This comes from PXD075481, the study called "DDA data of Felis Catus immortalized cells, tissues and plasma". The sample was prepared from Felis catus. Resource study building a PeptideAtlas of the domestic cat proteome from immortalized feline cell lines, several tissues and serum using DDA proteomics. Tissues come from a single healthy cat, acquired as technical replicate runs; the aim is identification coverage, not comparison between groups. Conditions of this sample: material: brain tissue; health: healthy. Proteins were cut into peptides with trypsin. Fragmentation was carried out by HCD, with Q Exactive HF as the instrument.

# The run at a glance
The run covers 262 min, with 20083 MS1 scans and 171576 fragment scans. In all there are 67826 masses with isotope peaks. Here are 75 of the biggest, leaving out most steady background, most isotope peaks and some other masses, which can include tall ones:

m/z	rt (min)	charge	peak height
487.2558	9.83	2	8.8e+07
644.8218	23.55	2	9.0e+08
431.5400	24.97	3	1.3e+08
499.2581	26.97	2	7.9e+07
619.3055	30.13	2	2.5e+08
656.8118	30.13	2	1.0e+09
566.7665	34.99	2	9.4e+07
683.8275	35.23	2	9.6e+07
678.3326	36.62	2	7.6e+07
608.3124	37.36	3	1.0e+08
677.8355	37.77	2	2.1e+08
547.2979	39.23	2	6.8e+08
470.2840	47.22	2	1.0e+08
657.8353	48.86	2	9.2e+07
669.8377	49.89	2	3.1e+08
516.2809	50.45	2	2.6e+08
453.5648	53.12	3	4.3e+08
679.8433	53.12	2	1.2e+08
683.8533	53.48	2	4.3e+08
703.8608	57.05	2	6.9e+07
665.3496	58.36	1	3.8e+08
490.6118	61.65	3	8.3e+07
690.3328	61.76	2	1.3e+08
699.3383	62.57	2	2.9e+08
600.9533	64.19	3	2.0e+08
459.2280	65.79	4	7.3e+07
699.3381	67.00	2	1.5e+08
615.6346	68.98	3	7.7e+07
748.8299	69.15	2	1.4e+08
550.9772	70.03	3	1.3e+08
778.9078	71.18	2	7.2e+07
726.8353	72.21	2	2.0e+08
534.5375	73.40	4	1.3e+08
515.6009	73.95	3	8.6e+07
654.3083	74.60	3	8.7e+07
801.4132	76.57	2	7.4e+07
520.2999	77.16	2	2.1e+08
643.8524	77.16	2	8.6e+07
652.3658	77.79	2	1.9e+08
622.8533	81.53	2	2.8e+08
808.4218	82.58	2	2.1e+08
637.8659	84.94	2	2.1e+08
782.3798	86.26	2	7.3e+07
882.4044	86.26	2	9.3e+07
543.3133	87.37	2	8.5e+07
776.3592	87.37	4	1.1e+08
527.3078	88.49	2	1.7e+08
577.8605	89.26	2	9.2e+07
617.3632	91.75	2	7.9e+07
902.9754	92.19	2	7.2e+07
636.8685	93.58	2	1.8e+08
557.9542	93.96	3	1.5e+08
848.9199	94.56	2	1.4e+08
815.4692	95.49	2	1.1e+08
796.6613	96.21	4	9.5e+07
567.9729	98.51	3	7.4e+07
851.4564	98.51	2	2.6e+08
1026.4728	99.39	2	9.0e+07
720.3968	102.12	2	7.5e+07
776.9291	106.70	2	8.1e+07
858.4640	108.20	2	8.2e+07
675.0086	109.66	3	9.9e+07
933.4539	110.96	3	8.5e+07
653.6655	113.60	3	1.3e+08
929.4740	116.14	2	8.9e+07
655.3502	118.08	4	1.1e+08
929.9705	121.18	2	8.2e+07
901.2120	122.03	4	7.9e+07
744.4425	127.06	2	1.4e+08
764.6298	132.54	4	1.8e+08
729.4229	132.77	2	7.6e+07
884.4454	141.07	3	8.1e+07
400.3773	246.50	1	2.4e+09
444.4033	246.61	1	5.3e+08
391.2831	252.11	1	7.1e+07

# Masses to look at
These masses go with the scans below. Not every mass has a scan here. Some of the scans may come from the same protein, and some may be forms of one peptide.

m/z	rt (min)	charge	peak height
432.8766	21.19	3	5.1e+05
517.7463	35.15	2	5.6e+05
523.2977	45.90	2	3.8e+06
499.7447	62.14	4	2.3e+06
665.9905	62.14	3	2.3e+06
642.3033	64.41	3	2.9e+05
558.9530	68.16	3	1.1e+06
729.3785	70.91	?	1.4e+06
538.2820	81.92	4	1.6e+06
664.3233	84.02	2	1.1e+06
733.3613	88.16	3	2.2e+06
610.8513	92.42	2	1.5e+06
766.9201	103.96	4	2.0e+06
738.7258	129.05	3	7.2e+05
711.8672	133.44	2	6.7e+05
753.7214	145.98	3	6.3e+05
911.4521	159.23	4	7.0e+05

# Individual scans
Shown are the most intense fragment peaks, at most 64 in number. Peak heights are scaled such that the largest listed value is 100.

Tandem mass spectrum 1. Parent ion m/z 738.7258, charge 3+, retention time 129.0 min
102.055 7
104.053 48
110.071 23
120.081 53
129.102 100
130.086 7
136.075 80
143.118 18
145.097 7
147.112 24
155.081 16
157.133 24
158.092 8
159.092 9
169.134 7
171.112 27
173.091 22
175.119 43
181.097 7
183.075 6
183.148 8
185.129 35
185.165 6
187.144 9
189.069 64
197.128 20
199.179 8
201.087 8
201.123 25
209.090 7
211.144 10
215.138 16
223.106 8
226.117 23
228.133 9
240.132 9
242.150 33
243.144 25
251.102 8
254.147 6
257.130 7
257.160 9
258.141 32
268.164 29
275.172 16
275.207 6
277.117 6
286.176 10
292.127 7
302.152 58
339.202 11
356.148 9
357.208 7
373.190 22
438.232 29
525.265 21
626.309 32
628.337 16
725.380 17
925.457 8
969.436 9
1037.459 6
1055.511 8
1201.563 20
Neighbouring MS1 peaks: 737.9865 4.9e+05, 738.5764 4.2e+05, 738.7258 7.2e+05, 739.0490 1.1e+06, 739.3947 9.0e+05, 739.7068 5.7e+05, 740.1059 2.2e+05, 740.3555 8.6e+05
Candidates:
1) MGLALTAINKFEEAVTSYQK 0.99
From: SGTA homodimerisation domain-containing protein (SGTB, A0ABI7ZKG2)
Peak identities: immonium E (102.055) | immonium M (104.053) | immonium F (120.081) | y1-18 (129.102) | y1-17 (130.086) | immonium Y (136.075) | internal GL-28 (143.118) | internal TA-28 (145.097) | y1 (147.112) | internal TA-18 (155.081) | internal LA-28 (157.133) | internal GL (171.112) | internal TA (173.091) | internal EA-18 (183.075) | internal LA (185.129) | internal LT-28 (187.144) | b2 (189.069) | internal LT-18 (197.128) | internal EA (201.087) | internal VT (201.123) | internal LT (215.138) | internal SY-28 (223.106) | internal IN (228.133) | internal GLA (242.150) | internal NK (243.144) | internal SY (251.102) | y2-18 (257.160) | y2-17 (258.141) | internal ALT-18 (268.164) | y2 (275.172) | internal FE (277.117) | internal ALT (286.176) | internal YQ (292.127) | b3 (302.152) | b4 (373.190) | y3 (438.232) | y4 (525.265) | y5 (626.309) | y6 (725.380) | y8 (925.457) | y10 (1201.563)

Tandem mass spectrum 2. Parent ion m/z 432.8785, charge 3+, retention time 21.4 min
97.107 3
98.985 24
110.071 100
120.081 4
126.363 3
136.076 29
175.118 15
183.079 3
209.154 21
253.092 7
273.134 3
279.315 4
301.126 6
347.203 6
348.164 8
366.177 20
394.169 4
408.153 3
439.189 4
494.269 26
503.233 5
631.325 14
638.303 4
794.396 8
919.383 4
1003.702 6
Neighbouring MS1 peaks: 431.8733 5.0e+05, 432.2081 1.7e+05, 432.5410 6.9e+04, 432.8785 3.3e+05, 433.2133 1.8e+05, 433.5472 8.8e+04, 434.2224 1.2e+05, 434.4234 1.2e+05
Candidates:
1) HDLHYHFTAR 0.99
From: Contactin associated protein 1 (CNTNAP1, A0ABI7X5W1)
Peak identities: immonium H (110.071) | immonium F (120.081) | immonium Y (136.076) | y1 (175.118) | b2 (253.092) | internal HY-28 (273.134) | internal HY (301.126) | y3 (347.203) | b3-18 (348.164) | b3 (366.177) | y4 (494.269) | b4 (503.233) | y5 (631.325) | y6 (794.396)

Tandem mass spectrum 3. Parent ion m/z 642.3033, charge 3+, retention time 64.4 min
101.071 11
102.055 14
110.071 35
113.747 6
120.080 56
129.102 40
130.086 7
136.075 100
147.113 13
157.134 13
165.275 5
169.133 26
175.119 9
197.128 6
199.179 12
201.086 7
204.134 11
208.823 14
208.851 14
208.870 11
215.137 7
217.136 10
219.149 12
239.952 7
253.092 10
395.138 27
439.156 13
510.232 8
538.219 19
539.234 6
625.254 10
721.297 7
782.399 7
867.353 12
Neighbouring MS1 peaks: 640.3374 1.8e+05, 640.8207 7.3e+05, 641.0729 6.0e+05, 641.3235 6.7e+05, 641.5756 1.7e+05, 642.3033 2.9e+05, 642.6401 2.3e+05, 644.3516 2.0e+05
Candidates:
1) DHADVSNQLYAC(+57.02)YAIGK 0.99
From: V-type proton ATPase subunit B, brain isoform (PGM1, A0ABI7ZMF7)
Peak identities: immonium Q (101.071) | immonium H (110.071) | y1-18 (129.102) | y1-17 (130.086) | immonium Y (136.075) | y1 (147.113) | y2 (204.134) | b2 (253.092) | internal YAC(+57.02) (395.138) | b4 (439.156) | a5 (510.232) | b5 (538.219) | b6 (625.254) | b8 (867.353)

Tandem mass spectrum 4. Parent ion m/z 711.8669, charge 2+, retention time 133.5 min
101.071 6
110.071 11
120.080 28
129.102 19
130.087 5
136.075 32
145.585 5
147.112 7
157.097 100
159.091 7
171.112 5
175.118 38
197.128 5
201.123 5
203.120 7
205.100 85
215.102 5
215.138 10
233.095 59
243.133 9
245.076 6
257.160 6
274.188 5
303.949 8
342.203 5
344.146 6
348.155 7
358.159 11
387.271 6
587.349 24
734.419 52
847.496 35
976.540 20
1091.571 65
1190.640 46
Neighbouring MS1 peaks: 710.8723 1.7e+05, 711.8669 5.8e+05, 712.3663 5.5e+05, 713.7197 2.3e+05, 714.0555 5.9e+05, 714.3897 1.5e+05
Candidates:
1) TMVDELFAEIVR 0.99
From: a variant or close relative of Ras-related protein Rap-2 (RAP2B, A0ABI7WTS1)
Peak identities: immonium F (120.080) | y1 (175.118) | a2 (205.100) | internal VD (215.102) | internal EL-28 (215.138) | b2 (233.095) | internal EL (243.133) | internal DE (245.076) | y2-17 (257.160) | y2 (274.188) | internal EIV (342.203) | internal VDE (344.146) | internal FAE (348.155) | internal DEL (358.159) | y3 (387.271) | y5 (587.349) | y6 (734.419) | y7 (847.496) | y8 (976.540) | y9 (1091.571) | y10 (1190.640)

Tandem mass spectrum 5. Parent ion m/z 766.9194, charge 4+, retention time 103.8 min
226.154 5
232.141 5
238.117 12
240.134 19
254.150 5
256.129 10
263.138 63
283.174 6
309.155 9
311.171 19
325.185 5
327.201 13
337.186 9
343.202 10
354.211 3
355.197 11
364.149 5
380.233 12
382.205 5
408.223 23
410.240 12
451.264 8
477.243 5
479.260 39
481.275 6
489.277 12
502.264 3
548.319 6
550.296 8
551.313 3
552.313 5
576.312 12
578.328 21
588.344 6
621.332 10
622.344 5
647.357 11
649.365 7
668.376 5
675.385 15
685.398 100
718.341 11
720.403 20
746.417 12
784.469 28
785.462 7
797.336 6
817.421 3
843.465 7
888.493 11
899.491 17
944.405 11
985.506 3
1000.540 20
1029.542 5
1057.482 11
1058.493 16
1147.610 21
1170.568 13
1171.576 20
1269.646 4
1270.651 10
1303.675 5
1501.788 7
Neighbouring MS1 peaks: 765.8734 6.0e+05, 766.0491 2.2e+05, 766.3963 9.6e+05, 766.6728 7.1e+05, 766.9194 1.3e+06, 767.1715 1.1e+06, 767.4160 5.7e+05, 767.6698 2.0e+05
Candidates:
1) AAPAPAAAVPAPGPGVAPVPTGVFTDVPVSNIR at M+1 0.99
From: Acetyltransferase component of pyruvate dehydrogenase complex (DLAT, A0ABI7ZC99)
Peak identities: internal PTG-18 (238.117) | b3 (240.134) | internal PGV (254.150) | internal PTG (256.129) | a4 (283.174) | internal PGPG (309.155) | b4 (311.171) | internal PGVA (325.185) | internal APAP (337.186) | y6^2 (343.202) | internal VPTG (355.197) | internal FTD (364.149) | b5 (408.223) | internal PAAAV (410.240) | a6 (451.264) | internal PAPGPG (477.243) | b6 (479.260) | y4 (489.277) | internal PTGVF (502.264) | b7 (550.296) | y5 (588.344) | b8 (621.332) | y6-17 (668.376) | y6 (685.398) | b9 (720.403) | y7 (784.469) | b11 (888.493) | y8 (899.491) | y9 (1000.540) | y10 (1147.610) | y14 (1501.788)

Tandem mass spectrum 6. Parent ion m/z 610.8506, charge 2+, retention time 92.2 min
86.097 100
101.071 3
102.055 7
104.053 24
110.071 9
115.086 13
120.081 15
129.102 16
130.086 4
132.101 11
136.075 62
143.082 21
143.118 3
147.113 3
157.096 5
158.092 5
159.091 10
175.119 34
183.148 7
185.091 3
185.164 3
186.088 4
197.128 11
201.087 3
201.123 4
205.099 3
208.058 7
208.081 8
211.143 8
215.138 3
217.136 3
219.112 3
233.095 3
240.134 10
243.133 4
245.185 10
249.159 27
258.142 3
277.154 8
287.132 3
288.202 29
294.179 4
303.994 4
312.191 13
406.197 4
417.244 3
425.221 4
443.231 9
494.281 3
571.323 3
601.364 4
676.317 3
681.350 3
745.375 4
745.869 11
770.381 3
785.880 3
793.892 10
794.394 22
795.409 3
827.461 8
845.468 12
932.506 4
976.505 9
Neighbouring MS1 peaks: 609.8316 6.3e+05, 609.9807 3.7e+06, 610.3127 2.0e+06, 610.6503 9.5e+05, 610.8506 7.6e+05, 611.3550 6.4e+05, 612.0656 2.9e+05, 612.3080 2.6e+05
Candidates:
1) YLEKPITMLL 0.55
From: Acetyltransferase component of pyruvate dehydrogenase complex (DLAT, A0ABI7ZC99), if the peptide is right
Peak identities: immonium L/I (86.097) | immonium E (102.055) | immonium M (104.053) | y1 (132.101) | immonium Y (136.075) | internal PI-28 (183.148) | internal IT-18 (197.128) | internal TM-28 (205.099) | internal PI (211.143) | internal IT (215.138) | internal TM (233.095) | internal EK-18 (240.134) | internal LE (243.133) | y2 (245.185) | a2 (249.159) | internal EK (258.142) | b2 (277.154) | internal PIT-18 (294.179) | internal PIT (312.191) | b3 (406.197) | internal PITM (443.231) | b7-18 (827.461) | b7 (845.468) | b8 (976.505)

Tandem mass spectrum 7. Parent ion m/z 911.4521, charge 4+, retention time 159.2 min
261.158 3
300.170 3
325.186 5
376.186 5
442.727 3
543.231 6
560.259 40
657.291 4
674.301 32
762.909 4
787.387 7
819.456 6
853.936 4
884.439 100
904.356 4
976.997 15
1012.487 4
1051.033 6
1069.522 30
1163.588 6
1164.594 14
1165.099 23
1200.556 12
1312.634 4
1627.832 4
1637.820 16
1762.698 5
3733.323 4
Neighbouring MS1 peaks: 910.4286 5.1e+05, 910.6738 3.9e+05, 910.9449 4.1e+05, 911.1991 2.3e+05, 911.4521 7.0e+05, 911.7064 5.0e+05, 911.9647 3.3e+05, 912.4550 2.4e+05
Candidates:
1) IN(+0.98)GTQIC(+57.02)PNNLVAFHDFSSDLENVPHLRYLR at M+2 0.10
2) INGTQIC(+57.02)PNNLVAFHDFSSDLENVPHLRYLR at M+3 0.05
3) INGTQIC(+57.02)PNN(+0.98)LVAFHDFSSDLENVPHLRYLR at M+2 0.05
4) INGTQIC(+57.02)PN(+0.98)NLVAFHDFSSDLENVPHLRYLR at M+2 0.05
From: LRRNT domain-containing protein (PRELP, A0ABI7XYS0), if the peptide is right
Peak identities under the best match: y12^2 (762.909) | y27^2 (1627.832)

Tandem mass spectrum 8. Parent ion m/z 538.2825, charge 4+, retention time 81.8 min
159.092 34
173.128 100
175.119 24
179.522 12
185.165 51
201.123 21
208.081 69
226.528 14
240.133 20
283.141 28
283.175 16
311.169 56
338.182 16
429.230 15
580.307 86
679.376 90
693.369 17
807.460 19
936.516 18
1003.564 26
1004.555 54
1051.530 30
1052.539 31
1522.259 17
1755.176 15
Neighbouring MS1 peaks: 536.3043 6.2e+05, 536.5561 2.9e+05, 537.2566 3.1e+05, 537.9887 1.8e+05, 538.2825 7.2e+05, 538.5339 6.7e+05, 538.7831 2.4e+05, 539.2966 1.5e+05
Candidates:
1) EKAPWSSLSIDEKVELYR 0.90
From: Cytochrome c oxidase subunit 4 (COX4I1, A0ABI7WGZ5)
Peak identities: immonium W (159.092) | internal SL-28 (173.128) | y1 (175.119) | internal SL (201.123) | b2-18 (240.133) | b3-18 (311.169) | y2 (338.182) | internal LSID (429.230) | y4 (580.307) | y5 (679.376) | y6 (807.460) | y7 (936.516) | y8 (1051.530) | y8 isotope (1052.539)

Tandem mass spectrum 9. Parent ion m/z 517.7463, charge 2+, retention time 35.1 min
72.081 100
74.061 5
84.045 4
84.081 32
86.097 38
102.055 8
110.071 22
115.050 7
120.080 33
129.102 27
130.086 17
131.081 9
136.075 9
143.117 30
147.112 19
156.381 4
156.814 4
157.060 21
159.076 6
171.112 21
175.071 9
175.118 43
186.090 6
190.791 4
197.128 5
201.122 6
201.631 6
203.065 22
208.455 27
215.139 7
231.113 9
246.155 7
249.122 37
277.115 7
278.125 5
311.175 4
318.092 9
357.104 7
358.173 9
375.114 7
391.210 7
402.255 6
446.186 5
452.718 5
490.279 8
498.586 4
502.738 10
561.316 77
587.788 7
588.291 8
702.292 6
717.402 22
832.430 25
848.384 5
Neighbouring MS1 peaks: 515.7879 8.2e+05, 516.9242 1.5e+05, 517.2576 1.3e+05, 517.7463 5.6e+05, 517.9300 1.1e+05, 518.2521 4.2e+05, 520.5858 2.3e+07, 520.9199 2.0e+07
Candidates:
1) SDDGVAVICR 0.99
From: Cell adhesion molecule 2 (CADM2, A0ABI7VX82)
Peak identities: immonium V (72.081) | immonium L/I (86.097) | internal VA-28 (143.117) | internal VA (171.112) | a2 (175.071) | y1 (175.118) | b2 (203.065) | y2 (278.125) | b3 (318.092) | b4-18 (357.104) | b4 (375.114) | y3 (391.210) | y4 (490.279) | y5 (561.316) | y7 (717.402) | y8 (832.430)

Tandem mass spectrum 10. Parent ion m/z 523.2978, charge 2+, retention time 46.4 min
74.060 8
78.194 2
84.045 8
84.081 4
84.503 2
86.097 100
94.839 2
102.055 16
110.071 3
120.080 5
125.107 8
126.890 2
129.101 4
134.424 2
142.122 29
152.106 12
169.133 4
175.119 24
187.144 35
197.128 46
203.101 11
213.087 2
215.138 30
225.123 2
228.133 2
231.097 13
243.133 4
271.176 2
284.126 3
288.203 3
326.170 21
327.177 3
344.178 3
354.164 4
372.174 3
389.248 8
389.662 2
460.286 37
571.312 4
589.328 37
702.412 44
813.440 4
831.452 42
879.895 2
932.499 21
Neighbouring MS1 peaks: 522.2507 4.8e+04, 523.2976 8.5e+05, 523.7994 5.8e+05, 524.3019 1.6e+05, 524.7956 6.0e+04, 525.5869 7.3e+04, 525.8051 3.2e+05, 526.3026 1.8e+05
Candidates:
1) TLELEALTR 0.95
From: FAT atypical cadherin 2 (FAT2, A0ABI7ZSM9)
Peak identities: a1 (74.060) | immonium E-18 (84.045) | immonium L/I (86.097) | immonium E (102.055) | y1 (175.119) | a2 (187.144) | b2-18 (197.128) | b2 (215.138) | internal LE-18 (225.123) | internal LE (243.133) | b3-18 (326.170) | b3 (344.178) | internal ELE-18 (354.164) | internal ELE (372.174) | y3 (389.248) | y4 (460.286) | y5-18 (571.312) | y5 (589.328) | y6 (702.412) | y7-18 (813.440) | y7 (831.452)

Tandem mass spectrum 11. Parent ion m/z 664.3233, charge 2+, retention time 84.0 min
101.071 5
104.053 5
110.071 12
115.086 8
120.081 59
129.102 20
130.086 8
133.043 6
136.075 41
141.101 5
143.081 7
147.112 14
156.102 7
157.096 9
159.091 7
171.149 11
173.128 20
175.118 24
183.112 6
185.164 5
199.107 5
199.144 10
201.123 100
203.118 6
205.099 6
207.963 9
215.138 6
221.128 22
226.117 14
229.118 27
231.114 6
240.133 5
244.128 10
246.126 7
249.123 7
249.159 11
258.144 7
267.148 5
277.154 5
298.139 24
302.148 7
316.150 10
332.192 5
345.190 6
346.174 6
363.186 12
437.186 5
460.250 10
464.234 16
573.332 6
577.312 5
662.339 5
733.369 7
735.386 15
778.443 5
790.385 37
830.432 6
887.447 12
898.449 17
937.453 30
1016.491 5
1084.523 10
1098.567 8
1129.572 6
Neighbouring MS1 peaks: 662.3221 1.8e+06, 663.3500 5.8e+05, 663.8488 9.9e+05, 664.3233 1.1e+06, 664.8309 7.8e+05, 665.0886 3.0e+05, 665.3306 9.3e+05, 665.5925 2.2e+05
Candidates:
1) AATFFGC(+57.02)IGIDR 0.99
From: Adenosine kinase (ADK, A0ABI8A0C3)
Peak identities: a2 (115.086) | immonium F (120.081) | immonium C(cam) (133.043) | b2 (143.081) | y1 (175.118) | b3-18 (226.117) | b3 (244.128) | y4 (460.250) | y5 (573.332) | y6 (733.369) | y7 (790.385) | y8 (937.453) | y9 (1084.523)
Further peaks fit a co-eluting peptide: DISLYASLTSEK (2+), giving y1 (147.112) | b2 (229.118) | b3 (316.150) | y3 (363.186) | y4 (464.234) | y7 (735.386) | y8 (898.449) | y10 (1098.567)

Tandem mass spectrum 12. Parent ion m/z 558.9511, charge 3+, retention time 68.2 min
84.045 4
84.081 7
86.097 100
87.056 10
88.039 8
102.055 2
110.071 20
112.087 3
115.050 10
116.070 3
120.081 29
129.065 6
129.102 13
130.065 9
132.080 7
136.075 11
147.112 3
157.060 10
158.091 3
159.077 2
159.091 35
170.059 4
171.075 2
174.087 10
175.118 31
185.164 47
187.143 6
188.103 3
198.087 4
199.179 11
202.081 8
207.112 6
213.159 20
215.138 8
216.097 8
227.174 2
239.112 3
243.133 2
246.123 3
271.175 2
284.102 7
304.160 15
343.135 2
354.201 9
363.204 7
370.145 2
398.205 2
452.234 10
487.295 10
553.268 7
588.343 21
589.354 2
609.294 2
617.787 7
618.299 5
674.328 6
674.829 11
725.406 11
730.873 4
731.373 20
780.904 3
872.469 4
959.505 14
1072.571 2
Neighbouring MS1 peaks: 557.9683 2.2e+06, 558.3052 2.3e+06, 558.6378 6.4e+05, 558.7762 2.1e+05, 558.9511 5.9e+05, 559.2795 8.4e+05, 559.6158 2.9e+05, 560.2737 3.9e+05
Candidates:
1) NSWNTISFHTGAALR 0.99
From: Contactin associated protein 1 (CNTNAP1, A0ABI7X5W1)
Peak identities: immonium L/I (86.097) | a1 (87.056) | immonium H (110.071) | immonium R-17 (112.087) | immonium F (120.081) | internal GA (129.065) | y1-17 (158.091) | internal TG (159.077) | immonium W (159.091) | a2 (174.087) | y1 (175.118) | internal TI-28 (187.143) | internal NT-28 (188.103) | internal NT-18 (198.087) | b2 (202.081) | internal TI (215.138) | internal NT (216.097) | internal HT (239.112) | y2-17 (271.175) | y7-18^2 (354.201) | y7^2 (363.204) | b3-18 (370.145) | y5 (487.295) | parent-17^3 (553.268) | y6 (588.343) | y7 (725.406) | y14^2 (780.904) | y8 (872.469) | y9 (959.505) | y10 (1072.571)

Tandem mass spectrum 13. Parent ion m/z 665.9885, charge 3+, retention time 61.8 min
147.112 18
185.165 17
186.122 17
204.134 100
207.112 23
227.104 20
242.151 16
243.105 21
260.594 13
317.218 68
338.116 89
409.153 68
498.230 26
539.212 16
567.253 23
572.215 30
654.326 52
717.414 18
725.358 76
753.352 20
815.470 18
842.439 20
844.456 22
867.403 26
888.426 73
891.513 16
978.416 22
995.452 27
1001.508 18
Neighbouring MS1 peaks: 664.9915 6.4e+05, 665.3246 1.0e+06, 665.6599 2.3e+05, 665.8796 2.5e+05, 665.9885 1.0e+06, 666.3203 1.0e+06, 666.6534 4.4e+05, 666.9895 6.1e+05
Candidates:
1) KDHADVSNQLYACYAIGK 0.99
From: V-type proton ATPase subunit B, brain isoform (PGM1, A0ABI7ZMF7)
Peak identities: y1 (147.112) | y2-18 (186.122) | y2 (204.134) | b2-17 (227.104) | internal QL (242.151) | y3 (317.218) | internal YAC (338.116) | internal ACYA (409.153) | b9^2 (498.230) | b5 (567.253) | y6 (654.326) | y7 (725.358) | b7 (753.352) | y8 (888.426) | b9 (995.452) | y9 (1001.508)

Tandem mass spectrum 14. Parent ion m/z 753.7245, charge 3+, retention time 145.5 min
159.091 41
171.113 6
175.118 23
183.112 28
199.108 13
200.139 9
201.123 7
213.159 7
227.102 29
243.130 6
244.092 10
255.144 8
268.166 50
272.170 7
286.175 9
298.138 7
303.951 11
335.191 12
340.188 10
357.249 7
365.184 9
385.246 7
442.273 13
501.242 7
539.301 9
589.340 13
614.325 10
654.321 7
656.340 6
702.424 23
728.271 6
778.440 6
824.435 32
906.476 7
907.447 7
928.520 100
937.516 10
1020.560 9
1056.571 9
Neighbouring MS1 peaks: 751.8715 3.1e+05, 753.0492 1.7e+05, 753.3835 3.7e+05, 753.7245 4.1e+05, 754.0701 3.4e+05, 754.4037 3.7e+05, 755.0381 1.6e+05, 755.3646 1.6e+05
Candidates:
1) ATLVLDSLQDFQPELFGLPR 0.90
From: Pseudouridine 5'-phosphatase (PUDP, A0ABI7VXN7)
Peak identities: internal GL (171.113) | y1 (175.118) | internal SL-18 (183.112) | internal PE-28 (199.108) | internal SL (201.123) | internal LV (213.159) | internal PE (227.102) | internal QD (244.092) | y2-17 (255.144) | b3-18 (268.166) | y2 (272.170) | b3 (286.175) | a4 (357.249) | b4 (385.246) | y4 (442.273) | y5 (589.340) | y6 (702.424) | y8 (928.520)

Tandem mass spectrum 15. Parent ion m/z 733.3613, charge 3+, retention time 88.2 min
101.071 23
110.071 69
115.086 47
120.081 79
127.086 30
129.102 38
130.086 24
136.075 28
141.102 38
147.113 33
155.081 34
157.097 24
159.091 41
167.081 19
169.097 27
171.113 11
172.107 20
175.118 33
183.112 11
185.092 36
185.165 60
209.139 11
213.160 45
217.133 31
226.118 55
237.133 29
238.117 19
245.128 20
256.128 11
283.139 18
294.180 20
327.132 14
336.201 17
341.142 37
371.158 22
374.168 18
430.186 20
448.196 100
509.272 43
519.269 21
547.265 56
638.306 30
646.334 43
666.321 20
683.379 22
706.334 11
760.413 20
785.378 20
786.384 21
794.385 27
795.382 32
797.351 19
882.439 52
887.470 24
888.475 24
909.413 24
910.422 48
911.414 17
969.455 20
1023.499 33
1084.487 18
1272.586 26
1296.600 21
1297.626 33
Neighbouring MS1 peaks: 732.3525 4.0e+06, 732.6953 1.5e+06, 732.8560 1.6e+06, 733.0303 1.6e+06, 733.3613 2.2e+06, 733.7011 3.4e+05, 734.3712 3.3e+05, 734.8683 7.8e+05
Candidates:
1) YFHVVIAGPQGFPFEGGTFK 0.90
From: a variant or close relative of Ubiquitin conjugating enzyme E2 N (UBE2N, A0ABI7ZMK5)
Peak identities: immonium Q (101.071) | immonium H (110.071) | immonium F (120.081) | y1-18 (129.102) | y1-17 (130.086) | immonium Y (136.075) | y1 (147.113) | internal AGP (226.118) | a2 (283.139) | y2 (294.180) | internal HVV (336.201) | internal PFE (374.168) | b3-18 (430.186) | b3 (448.196) | y5 (509.272) | a4 (519.269) | b4 (547.265) | y6 (638.306) | b5 (646.334) | y7 (785.378) | y8 (882.439) | b8 (887.470) | b8 isotope (888.475)

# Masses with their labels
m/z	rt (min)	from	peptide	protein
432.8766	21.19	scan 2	HDLHYHFTAR	CNTNAP1
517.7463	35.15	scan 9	SDDGVAVICR	CADM2
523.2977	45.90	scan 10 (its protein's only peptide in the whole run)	TLELEALTR	FAT2 (rests on one peptide)
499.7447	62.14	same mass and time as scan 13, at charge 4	KDHADVSNQLYACYAIGK	PGM1
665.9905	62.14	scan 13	KDHADVSNQLYACYAIGK	PGM1
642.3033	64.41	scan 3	DHADVSNQLYAC(+57.02)YAIGK	PGM1
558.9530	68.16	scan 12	NSWNTISFHTGAALR	CNTNAP1
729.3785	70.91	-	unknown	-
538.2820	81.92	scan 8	EKAPWSSLSIDEKVELYR	COX4I1
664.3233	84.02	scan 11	AATFFGC(+57.02)IGIDR	ADK
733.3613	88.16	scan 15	YFHVVIAGPQGFPFEGGTFK	a variant or close relative of UBE2N
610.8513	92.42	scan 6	YLEKPITMLL (uncertain)	DLAT, if the peptide is right
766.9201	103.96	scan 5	AAPAPAAAVPAPGPGVAPVPTGVFTDVPVSNIR at M+1	DLAT
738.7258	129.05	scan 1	MGLALTAINKFEEAVTSYQK	SGTB
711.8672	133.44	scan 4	TMVDELFAEIVR	a variant or close relative of RAP2B
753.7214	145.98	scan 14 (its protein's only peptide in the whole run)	ATLVLDSLQDFQPELFGLPR	PUDP (rests on one peptide)
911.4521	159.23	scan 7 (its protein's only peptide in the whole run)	IN(+0.98)GTQIC(+57.02)PNNLVAFHDFSSDLENVPHLRYLR at M+2 (only a guess)	PRELP, if the peptide is right (rests on one peptide)

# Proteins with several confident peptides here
- Scans 2 and 12: 2 peptides of Contactin associated protein 1 (CNTNAP1, A0ABI7X5W1). These scans cover residues 134-143 and 782-796 of its 1381 residues.
- Scans 3 and 13: 2 peptides of V-type proton ATPase subunit B, brain isoform (PGM1, A0ABI7ZMF7). These scans cover residues 571-588 of its 669 residues.